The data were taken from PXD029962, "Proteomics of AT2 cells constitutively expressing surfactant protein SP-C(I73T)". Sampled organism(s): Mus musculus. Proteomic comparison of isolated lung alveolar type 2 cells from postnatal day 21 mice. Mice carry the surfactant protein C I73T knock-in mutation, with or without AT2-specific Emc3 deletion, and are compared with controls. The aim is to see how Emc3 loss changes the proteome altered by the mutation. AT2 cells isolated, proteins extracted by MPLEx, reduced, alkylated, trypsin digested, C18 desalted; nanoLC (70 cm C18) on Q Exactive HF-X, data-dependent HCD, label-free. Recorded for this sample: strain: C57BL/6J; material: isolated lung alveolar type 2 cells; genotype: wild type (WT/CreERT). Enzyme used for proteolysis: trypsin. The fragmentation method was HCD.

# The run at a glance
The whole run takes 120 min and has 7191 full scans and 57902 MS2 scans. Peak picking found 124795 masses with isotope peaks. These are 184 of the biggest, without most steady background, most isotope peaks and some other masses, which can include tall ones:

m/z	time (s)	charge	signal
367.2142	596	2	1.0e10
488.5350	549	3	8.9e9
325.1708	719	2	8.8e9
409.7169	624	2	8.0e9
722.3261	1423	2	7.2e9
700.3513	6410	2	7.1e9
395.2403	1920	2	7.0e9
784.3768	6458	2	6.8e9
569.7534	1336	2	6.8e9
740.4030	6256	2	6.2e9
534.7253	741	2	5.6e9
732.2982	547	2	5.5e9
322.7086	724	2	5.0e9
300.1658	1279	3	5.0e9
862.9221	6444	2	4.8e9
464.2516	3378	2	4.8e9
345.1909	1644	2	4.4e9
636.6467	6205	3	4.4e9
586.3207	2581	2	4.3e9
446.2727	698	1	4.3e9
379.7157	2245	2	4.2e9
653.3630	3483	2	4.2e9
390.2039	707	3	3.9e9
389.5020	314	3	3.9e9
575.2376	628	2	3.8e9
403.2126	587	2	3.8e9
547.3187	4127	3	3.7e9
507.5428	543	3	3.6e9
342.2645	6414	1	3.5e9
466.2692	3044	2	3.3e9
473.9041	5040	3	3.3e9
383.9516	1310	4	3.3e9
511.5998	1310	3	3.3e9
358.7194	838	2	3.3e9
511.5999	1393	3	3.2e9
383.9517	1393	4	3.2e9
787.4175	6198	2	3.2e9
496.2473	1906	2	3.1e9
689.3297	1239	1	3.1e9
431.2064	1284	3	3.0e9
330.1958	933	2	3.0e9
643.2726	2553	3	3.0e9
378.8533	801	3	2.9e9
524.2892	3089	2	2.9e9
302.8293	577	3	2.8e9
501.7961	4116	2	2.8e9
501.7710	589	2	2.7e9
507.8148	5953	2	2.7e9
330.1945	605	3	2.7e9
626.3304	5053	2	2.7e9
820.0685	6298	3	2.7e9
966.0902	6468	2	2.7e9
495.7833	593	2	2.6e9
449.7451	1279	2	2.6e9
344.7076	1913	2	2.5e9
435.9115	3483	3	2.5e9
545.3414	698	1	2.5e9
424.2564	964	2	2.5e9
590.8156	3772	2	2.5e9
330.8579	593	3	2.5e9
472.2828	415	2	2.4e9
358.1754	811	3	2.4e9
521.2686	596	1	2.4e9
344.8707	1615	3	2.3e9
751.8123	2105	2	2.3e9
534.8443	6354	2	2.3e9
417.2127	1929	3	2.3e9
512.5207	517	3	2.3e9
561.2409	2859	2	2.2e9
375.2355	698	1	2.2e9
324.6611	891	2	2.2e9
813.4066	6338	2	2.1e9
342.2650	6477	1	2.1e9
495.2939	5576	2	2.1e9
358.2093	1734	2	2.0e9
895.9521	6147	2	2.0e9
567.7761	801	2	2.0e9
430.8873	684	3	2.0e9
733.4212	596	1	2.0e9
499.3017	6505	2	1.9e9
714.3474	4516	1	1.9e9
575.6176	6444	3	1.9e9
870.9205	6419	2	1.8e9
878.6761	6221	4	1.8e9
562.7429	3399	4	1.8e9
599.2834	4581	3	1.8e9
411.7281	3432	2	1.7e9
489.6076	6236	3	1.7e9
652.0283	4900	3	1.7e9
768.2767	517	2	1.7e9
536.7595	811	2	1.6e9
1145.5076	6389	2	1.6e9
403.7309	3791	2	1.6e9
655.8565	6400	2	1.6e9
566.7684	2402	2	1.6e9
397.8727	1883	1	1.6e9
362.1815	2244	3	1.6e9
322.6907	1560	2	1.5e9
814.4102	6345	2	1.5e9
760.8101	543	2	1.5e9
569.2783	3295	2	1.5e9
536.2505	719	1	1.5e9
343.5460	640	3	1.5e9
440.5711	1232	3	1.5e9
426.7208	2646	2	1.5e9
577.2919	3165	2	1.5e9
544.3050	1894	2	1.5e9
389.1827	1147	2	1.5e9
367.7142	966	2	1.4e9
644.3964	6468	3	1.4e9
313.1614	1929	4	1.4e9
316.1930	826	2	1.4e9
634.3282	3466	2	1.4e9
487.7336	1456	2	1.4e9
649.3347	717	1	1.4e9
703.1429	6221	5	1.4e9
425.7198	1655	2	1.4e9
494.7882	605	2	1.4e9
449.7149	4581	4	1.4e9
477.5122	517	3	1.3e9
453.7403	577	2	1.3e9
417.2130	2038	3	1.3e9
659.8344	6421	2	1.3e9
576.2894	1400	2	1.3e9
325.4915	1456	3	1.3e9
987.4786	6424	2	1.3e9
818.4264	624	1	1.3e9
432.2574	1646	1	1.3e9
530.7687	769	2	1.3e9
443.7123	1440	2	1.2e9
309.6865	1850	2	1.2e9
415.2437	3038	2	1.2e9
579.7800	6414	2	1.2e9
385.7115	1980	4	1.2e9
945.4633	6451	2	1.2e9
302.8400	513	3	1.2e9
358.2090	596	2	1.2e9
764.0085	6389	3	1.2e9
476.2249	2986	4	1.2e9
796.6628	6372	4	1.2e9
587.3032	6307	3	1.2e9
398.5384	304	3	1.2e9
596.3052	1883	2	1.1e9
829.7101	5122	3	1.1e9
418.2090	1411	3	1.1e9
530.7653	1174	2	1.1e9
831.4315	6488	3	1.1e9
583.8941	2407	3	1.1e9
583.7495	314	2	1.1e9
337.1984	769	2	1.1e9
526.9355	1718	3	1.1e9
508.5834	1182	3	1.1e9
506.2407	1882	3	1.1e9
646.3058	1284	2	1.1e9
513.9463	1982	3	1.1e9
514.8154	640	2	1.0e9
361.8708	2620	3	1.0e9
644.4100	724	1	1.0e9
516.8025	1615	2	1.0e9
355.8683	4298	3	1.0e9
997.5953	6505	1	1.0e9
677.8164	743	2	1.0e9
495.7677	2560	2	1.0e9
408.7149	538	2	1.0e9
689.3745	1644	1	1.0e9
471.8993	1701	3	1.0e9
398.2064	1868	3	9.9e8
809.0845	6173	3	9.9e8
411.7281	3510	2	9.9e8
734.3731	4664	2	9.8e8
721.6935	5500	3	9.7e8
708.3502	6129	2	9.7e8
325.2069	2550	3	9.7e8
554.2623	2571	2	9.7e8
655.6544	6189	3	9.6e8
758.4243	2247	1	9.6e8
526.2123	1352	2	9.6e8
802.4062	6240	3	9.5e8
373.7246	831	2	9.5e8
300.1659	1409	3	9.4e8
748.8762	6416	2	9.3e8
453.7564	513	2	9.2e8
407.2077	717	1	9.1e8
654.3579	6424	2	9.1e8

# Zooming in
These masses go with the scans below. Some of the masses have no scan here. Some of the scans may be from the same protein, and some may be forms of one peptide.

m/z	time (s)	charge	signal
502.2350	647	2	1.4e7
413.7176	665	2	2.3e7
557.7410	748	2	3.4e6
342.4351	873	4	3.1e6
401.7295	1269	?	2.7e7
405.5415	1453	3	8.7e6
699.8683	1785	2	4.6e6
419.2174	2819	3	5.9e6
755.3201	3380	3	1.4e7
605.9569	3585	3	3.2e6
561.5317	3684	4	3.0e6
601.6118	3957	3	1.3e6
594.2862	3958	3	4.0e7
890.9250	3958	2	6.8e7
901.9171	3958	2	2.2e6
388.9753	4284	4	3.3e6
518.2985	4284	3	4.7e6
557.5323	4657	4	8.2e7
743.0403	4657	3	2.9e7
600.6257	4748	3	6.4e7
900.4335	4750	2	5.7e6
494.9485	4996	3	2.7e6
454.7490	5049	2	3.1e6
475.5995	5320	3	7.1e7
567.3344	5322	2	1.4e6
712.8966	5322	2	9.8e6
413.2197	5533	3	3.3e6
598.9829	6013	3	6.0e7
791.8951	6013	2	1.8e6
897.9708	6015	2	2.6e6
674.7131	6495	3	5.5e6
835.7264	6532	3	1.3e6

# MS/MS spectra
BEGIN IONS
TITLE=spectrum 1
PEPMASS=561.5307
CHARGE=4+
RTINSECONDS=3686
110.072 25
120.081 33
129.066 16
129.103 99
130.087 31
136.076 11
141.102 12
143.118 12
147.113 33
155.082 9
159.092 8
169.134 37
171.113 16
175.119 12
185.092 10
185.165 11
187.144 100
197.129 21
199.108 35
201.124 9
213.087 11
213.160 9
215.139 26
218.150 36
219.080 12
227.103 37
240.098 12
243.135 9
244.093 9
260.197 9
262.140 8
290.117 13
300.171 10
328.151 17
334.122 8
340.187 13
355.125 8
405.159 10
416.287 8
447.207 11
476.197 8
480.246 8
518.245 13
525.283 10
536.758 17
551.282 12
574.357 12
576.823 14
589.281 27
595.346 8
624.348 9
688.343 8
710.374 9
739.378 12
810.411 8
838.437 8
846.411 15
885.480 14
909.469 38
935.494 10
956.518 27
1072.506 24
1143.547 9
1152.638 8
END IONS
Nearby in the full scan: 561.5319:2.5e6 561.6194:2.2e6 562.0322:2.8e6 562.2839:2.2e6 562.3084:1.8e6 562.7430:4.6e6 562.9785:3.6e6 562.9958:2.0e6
Best hit: LWM[Oxidation]AAMQQDPVASSHKIDAK
Estimated probability: 99%
Protein: Glutathione S-transferase omega-1 (Gsto1, O09131)
Identified fragments: imm. H at 110.072, y1-H2O at 129.103, y1-NH3 at 130.087, y1 at 147.113, imm. W at 159.092, y2-NH3 at 201.124, y2 at 218.150, int. M[Oxidation]AA at 290.117, b2 at 300.171, int. WM[Oxidation]A at 405.159, b3 at 447.207, int. WM[Oxidation]AA at 476.197, b4 at 518.245, b5-CH4SO at 525.283, y5 at 574.357, y11 2+ at 576.823, b5 at 589.281, y8 at 885.480, y9 at 956.518, y11 at 1152.638
Probably co-isolated: TPEIVAPESAHAAFDK, 3+, precursor 561.62. Ions: b2 at 199.108, y2 at 262.140, b3 at 328.151, y4 at 480.246, y5 at 551.282, y6 at 688.343, y8 at 846.411, y10 at 1072.506, y11 at 1143.547

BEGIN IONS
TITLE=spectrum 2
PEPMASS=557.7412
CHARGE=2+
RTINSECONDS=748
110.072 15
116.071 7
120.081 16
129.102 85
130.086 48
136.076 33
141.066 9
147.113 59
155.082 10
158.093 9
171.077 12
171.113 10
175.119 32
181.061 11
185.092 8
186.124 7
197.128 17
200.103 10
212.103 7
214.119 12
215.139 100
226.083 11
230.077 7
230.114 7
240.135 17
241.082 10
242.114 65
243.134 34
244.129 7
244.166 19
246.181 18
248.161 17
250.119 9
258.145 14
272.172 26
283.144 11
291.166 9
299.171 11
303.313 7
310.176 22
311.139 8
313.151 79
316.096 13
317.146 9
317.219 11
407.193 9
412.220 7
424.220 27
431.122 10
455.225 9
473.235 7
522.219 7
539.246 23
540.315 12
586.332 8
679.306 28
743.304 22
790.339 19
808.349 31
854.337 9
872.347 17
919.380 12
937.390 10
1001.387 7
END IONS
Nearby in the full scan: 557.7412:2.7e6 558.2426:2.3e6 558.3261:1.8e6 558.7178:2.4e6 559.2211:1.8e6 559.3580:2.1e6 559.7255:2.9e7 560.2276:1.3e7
Best hit: LEEGM[Oxidation]DNYK
Estimated probability: 99%
Protein: Glutathione S-transferase omega-1 (Gsto1, O09131)
Identified fragments: y1-H2O at 129.102, y1-NH3 at 130.086, imm. Y at 136.076, y1 at 147.113, a2 at 215.139, b2 at 243.134, y2 at 310.176, y3-NH3 at 407.193, y3 at 424.220, y4-NH3 at 522.219, y4 at 539.246, y6-CH4SO at 679.306, y6 at 743.304, y7-CH4SO at 808.349, y7-H2O at 854.337, y7 at 872.347, y8-CH4SO at 937.390, y8 at 1001.387

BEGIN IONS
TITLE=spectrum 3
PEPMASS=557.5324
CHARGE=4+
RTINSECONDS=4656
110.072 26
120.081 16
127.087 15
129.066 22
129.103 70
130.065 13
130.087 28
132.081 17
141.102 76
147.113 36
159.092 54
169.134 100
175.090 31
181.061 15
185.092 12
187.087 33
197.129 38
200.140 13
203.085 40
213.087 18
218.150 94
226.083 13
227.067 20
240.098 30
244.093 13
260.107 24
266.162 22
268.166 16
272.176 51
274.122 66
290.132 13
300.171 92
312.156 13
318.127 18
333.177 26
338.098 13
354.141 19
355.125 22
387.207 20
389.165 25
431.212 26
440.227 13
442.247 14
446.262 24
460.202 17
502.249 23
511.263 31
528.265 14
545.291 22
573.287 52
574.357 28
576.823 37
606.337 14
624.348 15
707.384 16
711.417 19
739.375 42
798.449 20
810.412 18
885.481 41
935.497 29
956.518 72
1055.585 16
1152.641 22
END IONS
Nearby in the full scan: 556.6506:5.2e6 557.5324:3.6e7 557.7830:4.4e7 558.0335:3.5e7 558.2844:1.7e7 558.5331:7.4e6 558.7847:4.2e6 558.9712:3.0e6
Compared with scan 1, the neutral mass is about 15.99 Da lighter. The peaks in common include that scan's b2, y1, y2, y5, y8, y9, y11 and y11 2+. Moved by the same mass: that scan's b3 to 431.212, b4 to 502.249, b5 to 573.287.
Best hit: LWMAAMQQDPVASSHKIDAK
Estimated probability: 99%
Protein: Glutathione S-transferase omega-1 (Gsto1, O09131)
Identified fragments: imm. H at 110.072, y1-H2O at 129.103, y1-NH3 at 130.087, y1 at 147.113, imm. W at 159.092, int. PV-CO at 169.134, int. MA-CO at 175.090, int. DP-CO at 185.092, int. PV at 197.129, y2-H2O at 200.140, int. MA at 203.085, int. DP at 213.087, y2 at 218.150, int. QD at 244.093, int. MQ at 260.107, int. HK at 266.162, int. PVA at 268.166, a2 at 272.176, int. MAA at 274.122, int. WM-CO at 290.132, b2 at 300.171, int. DPV at 312.156, int. WM at 318.127, y3 at 333.177, int. WMA at 389.165, b3 at 431.212, int. SSHK at 440.227, y4 at 446.262, int. WMAA at 460.202, b4 at 502.249, a5 at 545.291, b5 at 573.287, y5 at 574.357, y11 2+ at 576.823, y6 at 711.417, y7 at 798.449, y8 at 885.481, y9 at 956.518, y10 at 1055.585, y11 at 1152.641

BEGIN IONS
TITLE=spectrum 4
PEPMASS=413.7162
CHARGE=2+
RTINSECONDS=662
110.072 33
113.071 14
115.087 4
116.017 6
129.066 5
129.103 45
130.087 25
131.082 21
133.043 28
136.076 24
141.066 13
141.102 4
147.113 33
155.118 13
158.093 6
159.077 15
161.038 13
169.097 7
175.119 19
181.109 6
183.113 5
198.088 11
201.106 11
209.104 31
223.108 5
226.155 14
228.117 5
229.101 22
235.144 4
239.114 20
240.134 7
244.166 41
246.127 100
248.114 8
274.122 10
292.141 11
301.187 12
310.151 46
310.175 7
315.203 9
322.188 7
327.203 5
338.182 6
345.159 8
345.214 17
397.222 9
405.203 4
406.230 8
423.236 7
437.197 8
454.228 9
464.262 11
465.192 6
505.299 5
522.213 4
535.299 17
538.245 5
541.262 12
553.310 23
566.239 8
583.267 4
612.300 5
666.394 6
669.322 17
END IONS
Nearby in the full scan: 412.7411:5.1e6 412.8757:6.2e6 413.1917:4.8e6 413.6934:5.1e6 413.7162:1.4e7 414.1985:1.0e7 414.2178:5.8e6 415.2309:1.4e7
Best hit: C[Carbamidomethyl]LAHTPK
Estimated probability: 99%
Protein: Glutathione S-transferase omega-1 (Gsto1, O09131)
Identified fragments: imm. H at 110.072, y1-H2O at 129.103, y1-NH3 at 130.087, a1 at 133.043, y1 at 147.113, int. AH-CO at 181.109, int. AH at 209.104, y2-H2O at 226.155, int. HT at 239.114, y2 at 244.166, a2 at 246.127, b2 at 274.122, int. AHT-H2O at 292.141, int. AHT at 310.151, int. LAH at 322.188, y3-H2O at 327.203, b3 at 345.159, y3 at 345.214, p-NH3 2+ at 405.203, int. LAHT at 423.236, y4-H2O at 464.262, y5-H2O at 535.299, y5 at 553.310, b5 at 583.267, y6 at 666.394

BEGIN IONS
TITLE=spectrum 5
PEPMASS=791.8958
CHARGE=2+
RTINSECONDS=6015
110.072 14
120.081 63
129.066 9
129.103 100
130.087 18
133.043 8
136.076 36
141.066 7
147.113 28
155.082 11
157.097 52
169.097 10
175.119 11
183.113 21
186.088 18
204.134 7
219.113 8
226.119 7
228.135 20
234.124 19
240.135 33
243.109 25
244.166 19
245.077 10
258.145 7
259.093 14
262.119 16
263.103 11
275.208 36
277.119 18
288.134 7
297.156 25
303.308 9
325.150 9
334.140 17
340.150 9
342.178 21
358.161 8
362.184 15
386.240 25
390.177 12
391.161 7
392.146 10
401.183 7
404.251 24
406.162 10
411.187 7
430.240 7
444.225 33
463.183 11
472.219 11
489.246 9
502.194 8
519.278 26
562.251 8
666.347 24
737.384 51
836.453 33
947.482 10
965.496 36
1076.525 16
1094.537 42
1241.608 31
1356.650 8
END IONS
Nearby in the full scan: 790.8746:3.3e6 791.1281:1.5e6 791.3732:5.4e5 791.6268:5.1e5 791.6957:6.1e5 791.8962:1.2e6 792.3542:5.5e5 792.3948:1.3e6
Best hit: VGANFEEVAFDEKK
Estimated probability: 99%
Protein: Protein disulfide-isomerase (P4hb, P09103)
Identified fragments: imm. F at 120.081, int. GA at 129.066, a2 at 129.103, y1-NH3 at 130.087, y1 at 147.113, b2 at 157.097, int. AN at 186.088, int. AF at 219.113, b3 at 228.135, int. NF-CO at 234.124, int. EK-H2O at 240.135, int. GAN at 243.109, int. DE at 245.077, int. EK at 258.145, int. EE at 259.093, int. NF at 262.119, int. FD at 263.103, y2 at 275.208, int. FE at 277.119, b4-NH3 at 325.150, int. AFD at 334.140, int. EEV-H2O at 340.150, b4 at 342.178, int. EEV at 358.161, y3-H2O at 386.240, int. GANF at 390.177, int. NFE at 391.161, int. FDE at 392.146, y3 at 404.251, int. FEE at 406.162, int. AFDE at 463.183, b5-NH3 at 472.219, b5 at 489.246, y4 at 519.278, y5 at 666.347, y6 at 737.384, y7 at 836.453, y8-H2O at 947.482, y8 at 965.496, y9-H2O at 1076.525, y9 at 1094.537, y10 at 1241.608

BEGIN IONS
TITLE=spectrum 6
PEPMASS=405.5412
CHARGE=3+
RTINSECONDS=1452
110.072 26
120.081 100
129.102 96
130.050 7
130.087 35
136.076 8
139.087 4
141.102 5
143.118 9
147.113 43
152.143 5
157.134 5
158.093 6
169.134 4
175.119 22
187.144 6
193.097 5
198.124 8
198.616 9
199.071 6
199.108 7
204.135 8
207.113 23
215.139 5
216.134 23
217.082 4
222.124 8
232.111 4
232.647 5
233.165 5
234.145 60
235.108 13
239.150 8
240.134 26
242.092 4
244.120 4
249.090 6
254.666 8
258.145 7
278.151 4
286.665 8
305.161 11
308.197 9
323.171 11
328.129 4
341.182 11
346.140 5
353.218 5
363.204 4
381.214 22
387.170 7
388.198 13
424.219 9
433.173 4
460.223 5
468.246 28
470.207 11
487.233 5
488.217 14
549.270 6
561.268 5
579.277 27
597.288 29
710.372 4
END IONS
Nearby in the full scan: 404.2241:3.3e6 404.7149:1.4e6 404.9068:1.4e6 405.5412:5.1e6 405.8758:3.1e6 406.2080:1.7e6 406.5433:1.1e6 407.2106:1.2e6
Best hit: QKM[Oxidation]TLESFSK
Estimated probability: 99%
Protein: Glutathione S-transferase omega-1 (Gsto1, O09131)
Identified fragments: b2-H2O 2+ at 120.081, y1-H2O at 129.102, y1-NH3 at 130.087, y1 at 147.113, int. TL-CO at 187.144, int. ES-H2O at 199.071, int. SF-CO at 207.113, int. TL at 215.139, y2-H2O at 216.134, int. ES at 217.082, y2 at 234.145, int. SF at 235.108, b2-H2O at 239.150, b2-NH3 at 240.134, b4-H2O 2+ at 244.120, int. M[Oxidation]T at 249.090, y3-H2O at 363.204, y3 at 381.214, b3-NH3 at 387.170, y4 at 468.246, b4-H2O at 487.233, b4-NH3 at 488.217, y5-H2O at 579.277, y5 at 597.288, y6 at 710.372

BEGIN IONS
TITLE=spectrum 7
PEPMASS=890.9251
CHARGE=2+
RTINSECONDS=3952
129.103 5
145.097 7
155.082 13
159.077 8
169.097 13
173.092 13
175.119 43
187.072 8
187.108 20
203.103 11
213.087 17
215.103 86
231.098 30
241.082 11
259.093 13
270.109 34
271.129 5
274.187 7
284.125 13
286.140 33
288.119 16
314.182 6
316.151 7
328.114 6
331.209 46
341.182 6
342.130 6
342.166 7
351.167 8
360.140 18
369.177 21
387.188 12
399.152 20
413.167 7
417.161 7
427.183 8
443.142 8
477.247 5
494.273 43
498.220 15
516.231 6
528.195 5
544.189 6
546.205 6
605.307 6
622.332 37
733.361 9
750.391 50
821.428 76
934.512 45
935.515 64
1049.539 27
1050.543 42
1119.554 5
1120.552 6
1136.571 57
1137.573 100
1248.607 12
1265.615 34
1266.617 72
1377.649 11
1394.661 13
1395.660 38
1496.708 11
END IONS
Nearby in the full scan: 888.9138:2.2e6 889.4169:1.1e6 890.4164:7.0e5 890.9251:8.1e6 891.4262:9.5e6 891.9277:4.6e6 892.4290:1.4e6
Best hit: VDATEESDLAQQYGVR
Estimated probability: 99%
Protein: Protein disulfide-isomerase (P4hb, P09103)
Identified fragments: int. AT-CO at 145.097, int. AT-H2O at 155.082, int. DA-CO at 159.077, int. AT at 173.092, y1 at 175.119, int. DA at 187.072, a2 at 187.108, int. TE-CO at 203.103, int. TE-H2O at 213.087, b2 at 215.103, int. TE at 231.098, int. EE-H2O at 241.082, int. EE at 259.093, int. DAT-H2O at 270.109, y2 at 274.187, b3 at 286.140, int. DAT at 288.119, y3-NH3 at 314.182, int. SDL at 316.151, y3 at 331.209, int. TEE-H2O at 342.130, int. TEE at 360.140, b4-H2O at 369.177, b4 at 387.188, int. DATE at 417.161, y4-NH3 at 477.247, y4 at 494.273, b5-H2O at 498.220, b5 at 516.231, y5-NH3 at 605.307, y5 at 622.332, y6-NH3 at 733.361, y6 at 750.391, y7 at 821.428, y8 at 934.512, y9 at 1049.539, y10-NH3 at 1119.554, y10-NH3 iso1 at 1120.552, y10 at 1136.571, y11 at 1265.615, y12 at 1394.661

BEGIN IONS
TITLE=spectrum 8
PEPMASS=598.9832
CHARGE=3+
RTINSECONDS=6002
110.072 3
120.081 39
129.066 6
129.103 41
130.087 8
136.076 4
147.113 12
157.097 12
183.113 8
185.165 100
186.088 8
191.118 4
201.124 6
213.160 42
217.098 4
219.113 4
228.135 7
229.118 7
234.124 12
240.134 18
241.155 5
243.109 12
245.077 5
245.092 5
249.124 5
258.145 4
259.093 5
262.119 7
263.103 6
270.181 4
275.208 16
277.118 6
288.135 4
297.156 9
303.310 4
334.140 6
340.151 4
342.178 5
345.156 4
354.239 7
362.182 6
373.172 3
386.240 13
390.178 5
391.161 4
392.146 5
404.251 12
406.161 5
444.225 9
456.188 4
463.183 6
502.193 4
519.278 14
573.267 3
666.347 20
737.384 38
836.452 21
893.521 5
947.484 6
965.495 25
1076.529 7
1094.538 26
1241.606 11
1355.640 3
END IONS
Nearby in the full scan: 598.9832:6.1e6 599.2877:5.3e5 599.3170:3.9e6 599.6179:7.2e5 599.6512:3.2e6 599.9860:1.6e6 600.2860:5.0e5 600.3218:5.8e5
Against scan 5, the neutral mass is about 212.15 Da heavier. The two peak together, so the shorter may have broken off the longer in the ion source. Recurring here: that scan's y3, y4, y5, y6, y7, y8, y9 and y10.
Best hit: VLVGANFEEVAFDEKK
Estimated probability: 99%
Protein: Protein disulfide-isomerase (P4hb, P09103)
Identified fragments: imm. F at 120.081, int. GA at 129.066, y1-H2O at 129.103, y1-NH3 at 130.087, y1 at 147.113, int. VG at 157.097, a2 at 185.165, int. AN at 186.088, int. AF-CO at 191.118, int. EV-CO at 201.124, b2 at 213.160, int. AF at 219.113, int. VGA at 228.135, int. EV at 229.118, int. NF-CO at 234.124, int. EK-H2O at 240.134, int. GAN at 243.109, int. DE at 245.077, int. FE-CO at 249.124, int. EK at 258.145, int. EE at 259.093, int. NF at 262.119, int. FD at 263.103, int. LVG at 270.181, y2 at 275.208, int. FE at 277.118, int. AFD at 334.140, int. VGAN at 342.178, int. DEK at 373.172, y3-H2O at 386.240, int. GANF at 390.178, int. NFE at 391.161, int. FDE at 392.146, y3 at 404.251, int. FEE at 406.161, int. AFDE at 463.183, y4 at 519.278, y5 at 666.347, y6 at 737.384, y7 at 836.452, y8-H2O at 947.484, y8 at 965.495, y9-H2O at 1076.529, y9 at 1094.538, y10 at 1241.606, y11 at 1355.640

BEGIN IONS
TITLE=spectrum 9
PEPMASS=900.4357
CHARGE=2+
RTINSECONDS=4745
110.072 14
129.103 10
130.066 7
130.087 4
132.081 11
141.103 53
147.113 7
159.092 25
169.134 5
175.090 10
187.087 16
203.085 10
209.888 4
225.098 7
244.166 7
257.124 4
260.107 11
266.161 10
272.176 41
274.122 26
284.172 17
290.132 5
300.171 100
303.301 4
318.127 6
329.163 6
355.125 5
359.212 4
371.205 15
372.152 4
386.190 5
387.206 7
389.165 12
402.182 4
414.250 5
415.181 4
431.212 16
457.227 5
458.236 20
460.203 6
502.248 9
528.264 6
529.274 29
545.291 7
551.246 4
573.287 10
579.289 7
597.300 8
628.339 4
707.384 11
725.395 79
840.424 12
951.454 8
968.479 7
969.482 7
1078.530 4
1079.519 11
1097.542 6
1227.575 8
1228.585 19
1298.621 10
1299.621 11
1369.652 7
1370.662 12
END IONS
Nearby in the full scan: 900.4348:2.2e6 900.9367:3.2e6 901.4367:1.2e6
Compared with scan 3, this peptide measures about 427.24 Da lighter. Recurring here: that scan's b2, b3, b4, b5 and y1. Moved by the same mass: scan 3's y6 to 284.172 (y2 here), y7 to 371.205 (y3 here), y8 to 458.236 (y4 here), y9 to 529.274 (y5 here), y10 to 628.339 (y6 here).
Best hit: LWMAAMQQDPVASSHK
Estimated probability: 99%
Protein: Glutathione S-transferase omega-1 (Gsto1, O09131)
Identified fragments: imm. H at 110.072, y1-H2O at 129.103, y1-NH3 at 130.087, y1 at 147.113, imm. W at 159.092, int. MA-CO at 175.090, int. MA at 203.085, int. SH at 225.098, int. QQ at 257.124, int. MQ at 260.107, y2-H2O at 266.161, a2 at 272.176, int. MAA at 274.122, y2 at 284.172, int. WM-CO at 290.132, b2 at 300.171, int. WM at 318.127, y3 at 371.205, int. QQD at 372.152, int. WMA at 389.165, int. AAMQ at 402.182, b3 at 431.212, y4 at 458.236, int. WMAA at 460.203, b4 at 502.248, y5 at 529.274, a5 at 545.291, b5 at 573.287, int. PVASSH at 579.289, y6 at 628.339, y7-H2O at 707.384, y7 at 725.395, y8 at 840.424, y9-NH3 at 951.454, y9 at 968.479, y9 iso1 at 969.482, y10-H2O at 1078.530, y10-NH3 at 1079.519, y11 at 1227.575, y12 at 1298.621, y12 iso1 at 1299.621, y13 at 1369.652, y13 iso1 at 1370.662

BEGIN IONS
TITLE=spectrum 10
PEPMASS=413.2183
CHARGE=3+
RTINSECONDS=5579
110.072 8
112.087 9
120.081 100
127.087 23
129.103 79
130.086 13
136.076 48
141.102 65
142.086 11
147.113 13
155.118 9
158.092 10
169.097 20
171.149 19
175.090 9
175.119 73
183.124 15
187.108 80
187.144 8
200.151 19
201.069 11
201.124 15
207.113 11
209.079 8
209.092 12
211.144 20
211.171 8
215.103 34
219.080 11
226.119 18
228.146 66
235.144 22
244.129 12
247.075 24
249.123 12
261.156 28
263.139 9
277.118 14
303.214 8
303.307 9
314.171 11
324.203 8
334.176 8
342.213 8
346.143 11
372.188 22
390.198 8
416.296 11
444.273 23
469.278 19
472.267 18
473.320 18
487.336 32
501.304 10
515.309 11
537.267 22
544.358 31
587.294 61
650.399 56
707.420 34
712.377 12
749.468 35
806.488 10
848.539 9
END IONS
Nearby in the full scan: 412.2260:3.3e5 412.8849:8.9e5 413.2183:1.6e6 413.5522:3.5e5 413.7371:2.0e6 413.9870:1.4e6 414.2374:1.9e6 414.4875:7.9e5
Best hit: RAPFDLFENK selected as M+1
Estimated probability: 90%
Protein: Heat shock protein HSP 90-beta (Hsp90ab1, P11499)
Identified fragments: imm. R-NH3 at 112.087, imm. F at 120.081, y1-H2O at 129.103, y1-NH3 at 130.086, y1 at 147.113, a2 at 200.151, b2 at 228.146, y2-NH3 at 244.129, y2 at 261.156, y3-H2O at 372.188, y3 at 390.198, a4 at 444.273, b4 at 472.267, y4 at 537.267, b5 at 587.294

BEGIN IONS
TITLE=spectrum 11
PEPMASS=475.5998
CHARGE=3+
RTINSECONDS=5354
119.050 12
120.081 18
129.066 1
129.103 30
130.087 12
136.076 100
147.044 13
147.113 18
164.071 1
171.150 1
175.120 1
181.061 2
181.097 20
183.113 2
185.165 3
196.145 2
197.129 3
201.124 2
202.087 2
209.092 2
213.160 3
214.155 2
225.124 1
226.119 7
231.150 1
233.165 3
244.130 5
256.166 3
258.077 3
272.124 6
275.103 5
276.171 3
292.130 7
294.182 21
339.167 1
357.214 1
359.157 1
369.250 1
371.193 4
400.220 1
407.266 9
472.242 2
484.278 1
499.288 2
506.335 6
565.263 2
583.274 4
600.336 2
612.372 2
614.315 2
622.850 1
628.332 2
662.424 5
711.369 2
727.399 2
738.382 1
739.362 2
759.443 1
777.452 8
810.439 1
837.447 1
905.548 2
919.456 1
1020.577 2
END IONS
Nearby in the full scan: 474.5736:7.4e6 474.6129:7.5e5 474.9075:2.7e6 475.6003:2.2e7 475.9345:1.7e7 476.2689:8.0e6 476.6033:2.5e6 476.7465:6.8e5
Best hit: YQLDKDGVVLFK
Estimated probability: 99%
Protein: Protein disulfide-isomerase (P4hb, P09103)
Identified fragments: imm. F at 120.081, y1-H2O at 129.103, y1-NH3 at 130.087, imm. Y at 136.076, y1 at 147.113, int. VL-CO at 185.165, int. VL at 213.160, int. DK at 244.130, int. GVV at 256.166, int. DGV at 272.124, b2-NH3 at 275.103, y2-H2O at 276.171, b2 at 292.130, y2 at 294.182, int. LDK at 357.214, int. DKD at 359.157, int. GVVL at 369.250, int. DGVV at 371.193, int. KDGV at 400.220, y3 at 407.266, int. LDKD at 472.242, y4 at 506.335, y11-NH3 2+ at 622.850, y6 at 662.424, y7-H2O at 759.443, y7 at 777.452, y8 at 905.548, b8 at 919.456, y9 at 1020.577

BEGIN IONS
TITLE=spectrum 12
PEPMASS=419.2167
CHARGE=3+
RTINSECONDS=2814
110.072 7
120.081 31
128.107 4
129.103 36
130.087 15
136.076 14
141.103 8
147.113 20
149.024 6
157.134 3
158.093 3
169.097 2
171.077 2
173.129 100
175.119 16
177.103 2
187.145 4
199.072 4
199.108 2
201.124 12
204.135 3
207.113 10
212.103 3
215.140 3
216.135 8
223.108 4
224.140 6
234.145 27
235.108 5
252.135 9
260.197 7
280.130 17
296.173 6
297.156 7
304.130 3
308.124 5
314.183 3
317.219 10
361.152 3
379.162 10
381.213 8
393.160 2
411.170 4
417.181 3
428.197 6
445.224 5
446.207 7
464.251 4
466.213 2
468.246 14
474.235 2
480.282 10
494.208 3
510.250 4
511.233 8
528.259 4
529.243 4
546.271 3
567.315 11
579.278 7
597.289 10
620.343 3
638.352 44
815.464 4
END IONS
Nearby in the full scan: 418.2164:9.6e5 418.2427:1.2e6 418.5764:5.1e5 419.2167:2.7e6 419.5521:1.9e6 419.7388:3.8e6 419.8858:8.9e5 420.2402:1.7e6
Best hit: QK[Carbamidomethyl]MTLESFSK
Estimated probability: 50%
Competing matches: [Carbamidomethyl]-QKMTLESFSK 25%
Same sequence; the site is what is uncertain.
Protein: Glutathione S-transferase omega-1 (Gsto1, O09131), if the peptide is right
Identified fragments (first sequence): imm. F at 120.081, y1-H2O at 129.103, y1-NH3 at 130.087, y1 at 147.113, y2-H2O at 216.135, y2 at 234.145, b2-H2O at 296.173, b2-NH3 at 297.156, b2 at 314.183, y3 at 381.213, b3-NH3 at 428.197, b3 at 445.224, y4 at 468.246, b4-H2O at 528.259, b4-NH3 at 529.243, b4 at 546.271, y5-H2O at 579.278, y5 at 597.289

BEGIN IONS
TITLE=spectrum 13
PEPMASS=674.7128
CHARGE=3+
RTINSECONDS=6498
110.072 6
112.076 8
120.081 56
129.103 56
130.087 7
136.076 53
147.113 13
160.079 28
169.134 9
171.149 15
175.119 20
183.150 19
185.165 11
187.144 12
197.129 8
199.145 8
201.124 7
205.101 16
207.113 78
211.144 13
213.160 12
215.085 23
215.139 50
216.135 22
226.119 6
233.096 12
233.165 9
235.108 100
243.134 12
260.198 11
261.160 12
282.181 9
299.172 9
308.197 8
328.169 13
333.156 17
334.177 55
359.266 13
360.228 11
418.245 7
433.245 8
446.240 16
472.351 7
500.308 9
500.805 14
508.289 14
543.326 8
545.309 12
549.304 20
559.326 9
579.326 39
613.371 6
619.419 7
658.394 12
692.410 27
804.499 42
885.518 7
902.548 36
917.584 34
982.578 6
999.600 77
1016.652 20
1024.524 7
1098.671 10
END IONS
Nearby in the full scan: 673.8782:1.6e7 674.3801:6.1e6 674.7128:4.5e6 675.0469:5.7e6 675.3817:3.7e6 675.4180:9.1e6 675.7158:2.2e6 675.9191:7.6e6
Best hit: MTLESFSKVPPLIASFVR
Estimated probability: 90%
Protein: Glutathione S-transferase omega-1 (Gsto1, O09131)
Identified fragments: imm. F at 120.081, y1 at 175.119, a2 at 205.101, b2-H2O at 215.085, b2 at 233.096, int. PPL at 308.197, b3-H2O at 328.169, y9 2+ at 500.308, y4 at 508.289, y5 at 579.326, y6 at 692.410, y8-NH3 at 885.518, y8 at 902.548, y9-NH3 at 982.578, y9 at 999.600, y10 at 1098.671
Probably co-isolated: AYVVLGQFLVLK, 2+, precursor 675.42. Ions: y1 at 147.113, b2 at 235.108, y2 at 260.198, b3 at 334.177, y3 at 359.266, b4 at 433.245, y4 at 472.351, y5 at 619.419, y7 at 804.499, y8 at 917.584, y9 at 1016.652

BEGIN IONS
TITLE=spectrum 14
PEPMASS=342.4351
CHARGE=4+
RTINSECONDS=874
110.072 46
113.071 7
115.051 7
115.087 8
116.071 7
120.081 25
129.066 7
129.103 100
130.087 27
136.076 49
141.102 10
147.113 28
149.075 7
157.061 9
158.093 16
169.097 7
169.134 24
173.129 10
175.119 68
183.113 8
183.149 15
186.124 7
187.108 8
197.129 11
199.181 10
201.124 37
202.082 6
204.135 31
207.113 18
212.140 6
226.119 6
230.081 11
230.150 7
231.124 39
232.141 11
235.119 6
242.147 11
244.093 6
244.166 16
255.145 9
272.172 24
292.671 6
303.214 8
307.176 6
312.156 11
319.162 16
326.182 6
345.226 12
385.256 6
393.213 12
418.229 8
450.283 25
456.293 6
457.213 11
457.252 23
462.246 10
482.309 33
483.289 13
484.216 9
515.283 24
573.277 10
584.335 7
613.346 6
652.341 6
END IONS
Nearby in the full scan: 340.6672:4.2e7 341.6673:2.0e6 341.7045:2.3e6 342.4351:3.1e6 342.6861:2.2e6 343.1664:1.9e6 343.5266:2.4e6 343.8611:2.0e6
Best hit: IMQDVKHPVDGK
Estimated probability: 99%
Protein: Transferrin receptor protein 1 (Tfrc, Q62351)
Identified fragments: imm. H at 110.072, y1-H2O at 129.103, y1-NH3 at 130.087, y1 at 147.113, y2-H2O at 186.124, y2-NH3 at 187.108, y2 at 204.135, y3 at 319.162, y4 at 418.229, y5 at 515.283, y6 at 652.341

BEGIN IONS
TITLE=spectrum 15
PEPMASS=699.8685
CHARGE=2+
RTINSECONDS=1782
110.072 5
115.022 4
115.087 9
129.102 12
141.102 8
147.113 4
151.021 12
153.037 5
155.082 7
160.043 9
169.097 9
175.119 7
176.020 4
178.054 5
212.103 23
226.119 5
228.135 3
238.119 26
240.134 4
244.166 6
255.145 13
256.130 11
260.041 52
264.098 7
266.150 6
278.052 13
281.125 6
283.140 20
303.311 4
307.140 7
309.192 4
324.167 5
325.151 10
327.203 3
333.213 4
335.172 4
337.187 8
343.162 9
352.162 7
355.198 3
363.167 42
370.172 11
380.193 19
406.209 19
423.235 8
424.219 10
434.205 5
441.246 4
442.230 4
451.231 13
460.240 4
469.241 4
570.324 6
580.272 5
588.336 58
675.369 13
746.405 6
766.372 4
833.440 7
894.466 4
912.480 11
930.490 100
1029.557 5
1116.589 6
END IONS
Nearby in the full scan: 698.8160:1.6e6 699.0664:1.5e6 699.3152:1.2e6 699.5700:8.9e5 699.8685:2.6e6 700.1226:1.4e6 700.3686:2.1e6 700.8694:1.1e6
Best hit: GGPASVPSASPGTSVK
Estimated probability: 99%
Protein: Cytoplasmic dynein 1 light intermediate chain 2 (Dync1li2, Q6PDL0)
Identified fragments: y1-H2O at 129.102, int. PA-CO at 141.102, y1 at 147.113, int. GP at 155.082, int. PA at 169.097, b3 at 212.103, int. GPA at 226.119, int. PAS-H2O at 238.119, a4 at 255.145, int. PAS at 256.130, b4 at 283.140, y3 at 333.213, int. PSAS at 343.162, b5-H2O at 352.162, int. PASV at 355.198, b5 at 370.172, a6 at 441.246, int. PGTSV at 442.230, b6-H2O at 451.231, b6 at 469.241, y6-H2O at 570.324, y6 at 588.336, y7 at 675.369, y8 at 746.405, y9 at 833.440, y10-H2O at 912.480, y10 at 930.490, y11 at 1029.557, y12 at 1116.589

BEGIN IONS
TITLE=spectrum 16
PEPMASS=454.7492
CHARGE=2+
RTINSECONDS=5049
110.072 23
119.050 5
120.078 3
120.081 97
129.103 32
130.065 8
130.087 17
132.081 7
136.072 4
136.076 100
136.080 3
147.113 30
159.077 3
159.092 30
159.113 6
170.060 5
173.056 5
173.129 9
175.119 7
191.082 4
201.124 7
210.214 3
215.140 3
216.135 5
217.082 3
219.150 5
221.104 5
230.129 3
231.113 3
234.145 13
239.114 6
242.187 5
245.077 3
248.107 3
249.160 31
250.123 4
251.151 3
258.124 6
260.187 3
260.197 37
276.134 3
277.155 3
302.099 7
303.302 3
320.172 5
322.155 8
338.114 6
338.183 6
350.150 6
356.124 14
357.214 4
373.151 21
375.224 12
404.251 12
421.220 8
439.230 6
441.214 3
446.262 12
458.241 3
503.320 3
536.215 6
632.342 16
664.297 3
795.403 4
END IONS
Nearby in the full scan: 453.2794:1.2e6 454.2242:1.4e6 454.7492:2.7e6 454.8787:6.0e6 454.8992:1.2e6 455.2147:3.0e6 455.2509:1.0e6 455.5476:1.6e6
Best hit: LYWADLK
Estimated probability: 99%
Protein: Transferrin receptor protein 1 (Tfrc, Q62351)
Identified fragments: y1-H2O at 129.103, y1-NH3 at 130.087, imm. Y at 136.076, y1 at 147.113, imm. W at 159.092, int. WA-CO at 230.129, y2-H2O at 242.187, a2 at 249.160, int. WA at 258.124, y2 at 260.197, b2 at 277.155, int. YW-CO at 322.155, int. YW at 350.150, y3-H2O at 357.214, int. WAD at 373.151, y3 at 375.224, y4 at 446.262, int. YWAD at 536.215, y5 at 632.342, y6 at 795.403

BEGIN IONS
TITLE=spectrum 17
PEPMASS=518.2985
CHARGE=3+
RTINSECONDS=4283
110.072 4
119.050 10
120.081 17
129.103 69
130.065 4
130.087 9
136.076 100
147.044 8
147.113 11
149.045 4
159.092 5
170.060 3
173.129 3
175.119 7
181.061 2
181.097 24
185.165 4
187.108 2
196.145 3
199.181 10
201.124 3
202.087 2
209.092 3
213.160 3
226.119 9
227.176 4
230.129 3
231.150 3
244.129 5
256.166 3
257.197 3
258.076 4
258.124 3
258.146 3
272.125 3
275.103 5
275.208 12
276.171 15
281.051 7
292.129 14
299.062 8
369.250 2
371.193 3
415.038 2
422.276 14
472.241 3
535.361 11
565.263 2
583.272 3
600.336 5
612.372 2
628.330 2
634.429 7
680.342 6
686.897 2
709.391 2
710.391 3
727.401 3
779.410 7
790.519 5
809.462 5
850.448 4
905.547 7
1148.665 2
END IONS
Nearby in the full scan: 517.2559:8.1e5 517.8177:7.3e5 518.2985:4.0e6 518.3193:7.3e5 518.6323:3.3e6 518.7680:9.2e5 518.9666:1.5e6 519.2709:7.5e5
Compared with scan 11, the neutral mass is about 128.10 Da heavier. Recurring here: scan 11's b2 and y1. Moved by the same mass: scan 11's y2 to 422.276 (y3 here), y3 to 535.361 (y4 here), y4 to 634.429 (y5 here), y6 to 790.519 (y7 here), y7 to 905.547 (y8 here).
Best hit: YQLDKDGVVLFKK
Estimated probability: 99%
Protein: Protein disulfide-isomerase (P4hb, P09103)
Identified fragments: imm. F at 120.081, y1-H2O at 129.103, y1-NH3 at 130.087, imm. Y at 136.076, y1 at 147.113, int. VL-CO at 185.165, int. VL at 213.160, int. DK at 244.129, int. GVV at 256.166, y2-H2O at 257.197, int. DGV at 272.125, b2-NH3 at 275.103, y2 at 275.208, int. FK at 276.171, b2 at 292.129, int. GVVL at 369.250, int. DGVV at 371.193, y3 at 422.276, int. LDKD at 472.241, y4 at 535.361, y5 at 634.429, y12-NH3 2+ at 686.897, y7 at 790.519, y8 at 905.547, y10 at 1148.665

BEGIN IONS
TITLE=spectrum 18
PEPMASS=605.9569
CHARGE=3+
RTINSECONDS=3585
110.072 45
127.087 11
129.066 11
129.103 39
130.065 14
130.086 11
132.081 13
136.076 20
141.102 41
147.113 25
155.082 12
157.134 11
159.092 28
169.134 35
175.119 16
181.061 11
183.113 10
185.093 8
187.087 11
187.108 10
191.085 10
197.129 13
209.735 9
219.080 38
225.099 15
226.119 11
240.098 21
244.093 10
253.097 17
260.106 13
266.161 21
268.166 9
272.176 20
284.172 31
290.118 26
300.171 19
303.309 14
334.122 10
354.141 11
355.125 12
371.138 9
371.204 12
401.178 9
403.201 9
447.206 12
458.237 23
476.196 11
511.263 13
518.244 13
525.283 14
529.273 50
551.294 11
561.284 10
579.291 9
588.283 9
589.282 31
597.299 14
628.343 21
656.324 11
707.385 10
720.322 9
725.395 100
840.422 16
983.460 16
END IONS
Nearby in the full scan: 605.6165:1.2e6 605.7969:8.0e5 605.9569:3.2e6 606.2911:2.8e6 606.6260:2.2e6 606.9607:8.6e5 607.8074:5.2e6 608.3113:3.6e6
Against scan 9, the neutral mass is about 15.99 Da heavier. The peaks in common include scan 9's y1, y2, y3, y4, y5, y6, y7 and y8. Shifted by that mass: scan 9's b3 to 447.206, b4 to 518.244, b5 to 589.282.
Best hit: LWM[Oxidation]AAMQQDPVASSHK
Estimated probability: 99%
Protein: Glutathione S-transferase omega-1 (Gsto1, O09131)
Identified fragments: imm. H at 110.072, y1-H2O at 129.103, y1-NH3 at 130.086, y1 at 147.113, imm. W at 159.092, int. PV-CO at 169.134, int. M[Oxidation]A-CO at 191.085, int. PV at 197.129, int. M[Oxidation]A at 219.080, int. SH at 225.099, int. QD at 244.093, int. MQ at 260.106, y2-H2O at 266.161, int. PVA at 268.166, a2 at 272.176, y2 at 284.172, int. M[Oxidation]AA at 290.118, b2 at 300.171, int. WM[Oxidation] at 334.122, y3 at 371.204, b3 at 447.206, y4 at 458.237, int. WM[Oxidation]AA at 476.196, y5-H2O at 511.263, b4 at 518.244, b5-CH4SO at 525.283, y5 at 529.273, a5 at 561.284, int. PVASSH at 579.291, b5 at 589.282, y6 at 628.343, b6-CH4SO at 656.324, y7-H2O at 707.385, b6 at 720.322, y7 at 725.395, y8 at 840.422

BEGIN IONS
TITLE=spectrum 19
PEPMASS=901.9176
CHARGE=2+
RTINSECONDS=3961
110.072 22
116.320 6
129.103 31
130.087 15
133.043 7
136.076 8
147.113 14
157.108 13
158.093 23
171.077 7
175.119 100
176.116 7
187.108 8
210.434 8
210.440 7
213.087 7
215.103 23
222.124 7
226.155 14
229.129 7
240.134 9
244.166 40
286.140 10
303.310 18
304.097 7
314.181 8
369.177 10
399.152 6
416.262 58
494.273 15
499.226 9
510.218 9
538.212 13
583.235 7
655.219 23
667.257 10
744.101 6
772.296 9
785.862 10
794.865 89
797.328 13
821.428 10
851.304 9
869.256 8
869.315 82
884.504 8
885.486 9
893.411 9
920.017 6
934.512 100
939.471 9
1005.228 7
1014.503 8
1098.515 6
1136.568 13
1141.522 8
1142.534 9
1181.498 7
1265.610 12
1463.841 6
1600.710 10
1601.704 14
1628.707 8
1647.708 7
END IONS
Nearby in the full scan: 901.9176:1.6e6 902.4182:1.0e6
Relative to scan 7, this peptide measures about 21.98 Da heavier. Recurring here: that scan's b2, b3, y1, y4, y7, y8, y10 and y11. Shifted by that mass: scan 7's b5 to 538.212.
Best hit: VDATEESDLAQQYGVR with a sodium ion in place of a proton (+21.982 Da) (unlocalised)
Estimated probability: 90%
Protein: Protein disulfide-isomerase (P4hb, P09103)
Identified fragments: imm. Y at 136.076, y1-H2O at 157.108, y1-NH3 at 158.093, y1 at 175.119, a2 at 187.108, b2 at 215.103, b3 at 286.140, y3-NH3 at 314.181, b4-H2O at 369.177, y4 at 494.273, a5 at 510.218, b5 at 538.212, b6 at 667.257, y14-H2O 2+ at 785.862, y14 2+ at 794.865, y7 at 821.428, b8-H2O at 851.304, b8 at 869.315, y8 at 934.512, y10 at 1136.568, b11 at 1181.498, y11 at 1265.610, a15 at 1600.710, a15 iso1 at 1601.704, b15 at 1628.707

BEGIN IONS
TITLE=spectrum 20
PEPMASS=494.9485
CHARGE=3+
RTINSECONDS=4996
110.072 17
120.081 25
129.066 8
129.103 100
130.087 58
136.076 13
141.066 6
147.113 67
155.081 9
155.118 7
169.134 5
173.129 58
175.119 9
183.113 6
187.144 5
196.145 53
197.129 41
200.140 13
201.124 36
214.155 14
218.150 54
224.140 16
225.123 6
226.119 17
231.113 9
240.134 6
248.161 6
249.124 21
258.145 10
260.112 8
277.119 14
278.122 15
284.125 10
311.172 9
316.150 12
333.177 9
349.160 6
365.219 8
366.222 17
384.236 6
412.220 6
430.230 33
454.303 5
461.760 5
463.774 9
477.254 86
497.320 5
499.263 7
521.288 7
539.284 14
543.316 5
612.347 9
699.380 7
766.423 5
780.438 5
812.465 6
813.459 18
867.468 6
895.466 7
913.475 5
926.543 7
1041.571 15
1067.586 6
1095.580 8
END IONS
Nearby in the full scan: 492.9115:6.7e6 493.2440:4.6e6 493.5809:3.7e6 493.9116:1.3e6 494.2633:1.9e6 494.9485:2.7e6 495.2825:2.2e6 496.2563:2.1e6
Best hit: QLSLDINRLPGEK
Estimated probability: 99%
Protein: Bromodomain-containing protein 3 (Brd3, Q8K2F0)
Identified fragments: y1-H2O at 129.103, y1-NH3 at 130.087, y1 at 147.113, a2 at 214.155, b2-H2O at 224.140, b2-NH3 at 225.123, y2-H2O at 258.145, int. PGE at 284.125, b3-H2O at 311.172, y3-NH3 at 316.150, y3 at 333.177, int. INR at 384.236, y4-H2O at 412.220, y4 at 430.230, b8-H2O 2+ at 461.760, y8 2+ at 463.774, int. INRL at 497.320, int. DINR at 499.263, y9 2+ at 521.288, b5-H2O at 539.284, y5 at 543.316, y11-H2O 2+ at 612.347, y7 at 813.459, y8 at 926.543, y9 at 1041.571

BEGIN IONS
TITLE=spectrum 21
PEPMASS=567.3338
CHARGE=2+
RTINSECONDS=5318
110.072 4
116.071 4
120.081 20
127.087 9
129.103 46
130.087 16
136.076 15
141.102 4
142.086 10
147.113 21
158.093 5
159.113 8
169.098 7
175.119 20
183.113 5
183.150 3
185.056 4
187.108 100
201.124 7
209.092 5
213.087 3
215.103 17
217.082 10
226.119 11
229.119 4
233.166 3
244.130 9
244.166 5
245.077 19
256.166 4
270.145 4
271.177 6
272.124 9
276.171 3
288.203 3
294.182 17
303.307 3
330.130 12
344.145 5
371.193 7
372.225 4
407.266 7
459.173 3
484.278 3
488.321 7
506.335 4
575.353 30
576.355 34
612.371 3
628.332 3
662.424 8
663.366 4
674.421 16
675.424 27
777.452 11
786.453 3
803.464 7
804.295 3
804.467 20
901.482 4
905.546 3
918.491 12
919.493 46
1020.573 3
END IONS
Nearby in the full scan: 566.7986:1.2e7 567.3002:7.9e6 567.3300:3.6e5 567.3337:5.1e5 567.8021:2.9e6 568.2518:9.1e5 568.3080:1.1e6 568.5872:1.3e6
Relative to scan 11, this peptide measures about 291.12 Da lighter. The two peak together, so the shorter may have broken off the longer in the ion source. Shared peaks include that scan's y1, y2, y3, y4, y6, y7, y8 and y9. Moved by the same mass: that scan's b8 to 628.332 (b6 here).
Best hit: LDKDGVVLFK
Estimated probability: 99%
Protein: Protein disulfide-isomerase (P4hb, P09103)
Identified fragments: imm. F at 120.081, y1-H2O at 129.103, y1-NH3 at 130.087, y1 at 147.113, a2 at 201.124, b2 at 229.119, y2-H2O at 276.171, y2 at 294.182, y3 at 407.266, y4-H2O at 488.321, y4 at 506.335, b6 at 628.332, y6 at 662.424, y7 at 777.452, y8 at 905.546, y9 at 1020.573

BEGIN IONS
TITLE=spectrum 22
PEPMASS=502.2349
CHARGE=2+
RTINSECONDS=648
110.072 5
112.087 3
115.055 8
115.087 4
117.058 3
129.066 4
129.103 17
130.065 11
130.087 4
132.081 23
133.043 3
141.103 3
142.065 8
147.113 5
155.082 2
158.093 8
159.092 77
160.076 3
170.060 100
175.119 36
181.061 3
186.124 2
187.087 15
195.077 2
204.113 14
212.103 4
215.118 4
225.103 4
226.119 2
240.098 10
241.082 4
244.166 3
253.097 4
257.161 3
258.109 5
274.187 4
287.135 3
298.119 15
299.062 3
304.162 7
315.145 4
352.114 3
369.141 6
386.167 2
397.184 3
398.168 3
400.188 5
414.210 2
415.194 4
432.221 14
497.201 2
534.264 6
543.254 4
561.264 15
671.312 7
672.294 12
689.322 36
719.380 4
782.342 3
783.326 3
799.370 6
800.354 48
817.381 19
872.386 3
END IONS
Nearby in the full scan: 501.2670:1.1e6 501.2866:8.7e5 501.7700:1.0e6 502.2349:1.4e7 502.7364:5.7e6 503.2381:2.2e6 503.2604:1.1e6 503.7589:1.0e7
Best hit: WQQEQER
Estimated probability: 99%
Protein: LIM and calponin homology domains-containing protein 1 (Limch1, Q3UH68)
Identified fragments: imm. R-NH3 at 112.087, y1-NH3 at 158.093, imm. W at 159.092, y1 at 175.119, int. QE-H2O at 240.098, int. QE at 258.109, y2-NH3 at 287.135, b2-NH3 at 298.119, y2 at 304.162, b2 at 315.145, int. QQE at 386.167, y6-H2O 2+ at 400.188, y3-H2O at 414.210, y3-NH3 at 415.194, y3 at 432.221, y4-H2O at 543.254, y4 at 561.264, y5-H2O at 671.312, y5-NH3 at 672.294, y5 at 689.322, y6-H2O at 799.370, y6-NH3 at 800.354, y6 at 817.381

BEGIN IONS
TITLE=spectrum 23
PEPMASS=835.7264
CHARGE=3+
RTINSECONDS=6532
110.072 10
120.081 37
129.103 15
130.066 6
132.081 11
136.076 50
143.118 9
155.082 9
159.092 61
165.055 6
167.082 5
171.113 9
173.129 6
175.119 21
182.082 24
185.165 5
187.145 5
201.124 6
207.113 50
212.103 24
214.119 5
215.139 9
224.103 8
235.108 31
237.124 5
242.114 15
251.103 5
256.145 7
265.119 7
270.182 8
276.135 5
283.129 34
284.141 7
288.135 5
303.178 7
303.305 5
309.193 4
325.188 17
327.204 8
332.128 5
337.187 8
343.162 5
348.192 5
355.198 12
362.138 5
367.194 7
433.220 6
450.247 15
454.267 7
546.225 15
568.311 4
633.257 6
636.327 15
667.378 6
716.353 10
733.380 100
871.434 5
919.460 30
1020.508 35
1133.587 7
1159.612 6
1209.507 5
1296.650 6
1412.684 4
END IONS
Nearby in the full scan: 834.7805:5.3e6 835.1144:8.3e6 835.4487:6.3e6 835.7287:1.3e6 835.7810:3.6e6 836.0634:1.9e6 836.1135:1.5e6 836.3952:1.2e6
Best hit: SFLGGDSPSM[Oxidation]VDYLTWPWFQR
Estimated probability: 99%
Protein: Glutathione S-transferase omega-1 (Gsto1, O09131)
Identified fragments: imm. F at 120.081, imm. Y at 136.076, int. LG-CO at 143.118, imm. W at 159.092, int. LG at 171.113, y1 at 175.119, int. LT-CO at 187.145, a2 at 207.113, int. LT at 215.139, b2 at 235.108, int. WP-CO at 256.145, int. FQ at 276.135, int. WP at 284.141, int. TW at 288.135, y2 at 303.178, int. PSM[Oxidation] at 332.128, int. LGGD at 343.162, b3 at 348.192, int. M[Oxidation]VD at 362.138, y5 2+ at 367.194, y3-NH3 at 433.220, y3 at 450.247, int. PSM[Oxidation]VD at 546.225, y4 at 636.327, y5-NH3 at 716.353, y5 at 733.380, y6 at 919.460, y7 at 1020.508, y8 at 1133.587, b12 at 1209.507, y9 at 1296.650

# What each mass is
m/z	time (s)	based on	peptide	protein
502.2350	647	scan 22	WQQEQER	Limch1
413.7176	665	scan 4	C[Carbamidomethyl]LAHTPK	Gsto1
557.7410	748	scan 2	LEEGM[Oxidation]DNYK	Gsto1
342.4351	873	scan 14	IMQDVKHPVDGK	Tfrc
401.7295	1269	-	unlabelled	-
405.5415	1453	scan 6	QKM[Oxidation]TLESFSK	Gsto1
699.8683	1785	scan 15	GGPASVPSASPGTSVK	Dync1li2
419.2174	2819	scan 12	QK[Carbamidomethyl]MTLESFSK (only a guess)	Gsto1, if the peptide is right
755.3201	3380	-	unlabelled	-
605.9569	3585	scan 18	LWM[Oxidation]AAMQQDPVASSHK	Gsto1
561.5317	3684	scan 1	LWM[Oxidation]AAMQQDPVASSHKIDAK	Gsto1
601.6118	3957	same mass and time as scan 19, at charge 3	VDATEESDLAQQYGVR, carrying a sodium ion in place of a proton (+21.982 Da) at an undetermined site	P4hb
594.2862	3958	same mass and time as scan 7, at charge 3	VDATEESDLAQQYGVR	P4hb
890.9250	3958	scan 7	VDATEESDLAQQYGVR	P4hb
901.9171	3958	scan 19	VDATEESDLAQQYGVR, carrying a sodium ion in place of a proton (+21.982 Da) at an undetermined site	P4hb
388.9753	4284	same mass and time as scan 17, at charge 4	YQLDKDGVVLFKK	P4hb
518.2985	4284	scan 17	YQLDKDGVVLFKK	P4hb
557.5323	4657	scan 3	LWMAAMQQDPVASSHKIDAK	Gsto1
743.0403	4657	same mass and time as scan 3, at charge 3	LWMAAMQQDPVASSHKIDAK	Gsto1
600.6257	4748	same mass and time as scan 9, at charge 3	LWMAAMQQDPVASSHK	Gsto1
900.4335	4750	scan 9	LWMAAMQQDPVASSHK	Gsto1
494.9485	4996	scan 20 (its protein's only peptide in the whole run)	QLSLDINRLPGEK	Brd3 (rests on one peptide)
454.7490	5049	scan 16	LYWADLK	Tfrc
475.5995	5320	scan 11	YQLDKDGVVLFK	P4hb
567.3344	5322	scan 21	LDKDGVVLFK	P4hb
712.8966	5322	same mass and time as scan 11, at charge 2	YQLDKDGVVLFK	P4hb
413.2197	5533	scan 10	RAPFDLFENK selected as M+1	Hsp90ab1
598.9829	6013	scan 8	VLVGANFEEVAFDEKK	P4hb
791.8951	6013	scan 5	VGANFEEVAFDEKK	P4hb
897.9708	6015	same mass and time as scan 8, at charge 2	VLVGANFEEVAFDEKK	P4hb
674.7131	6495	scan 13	MTLESFSKVPPLIASFVR	Gsto1
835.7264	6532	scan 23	SFLGGDSPSM[Oxidation]VDYLTWPWFQR	Gsto1

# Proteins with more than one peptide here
- Scans 1, 2, 3, 4, 6, 9, 13, 18 and 23: 7 peptides of Glutathione S-transferase omega-1 (Gsto1, O09131). These scans cover residues 113-132, 153-182, 191-197 and 200-219 of its 240 residues. Scan 12 may belong here too.
- Scans 5, 7, 8, 11, 17, 19 and 21: 6 peptides of Protein disulfide-isomerase (P4hb, P09103). These scans cover residues 84-99, 198-210 and 373-388 of its 509 residues.
- Scans 14 and 16: 2 peptides of Transferrin receptor protein 1 (Tfrc, Q62351). These scans cover residues 124-130 and 512-523 of its 763 residues.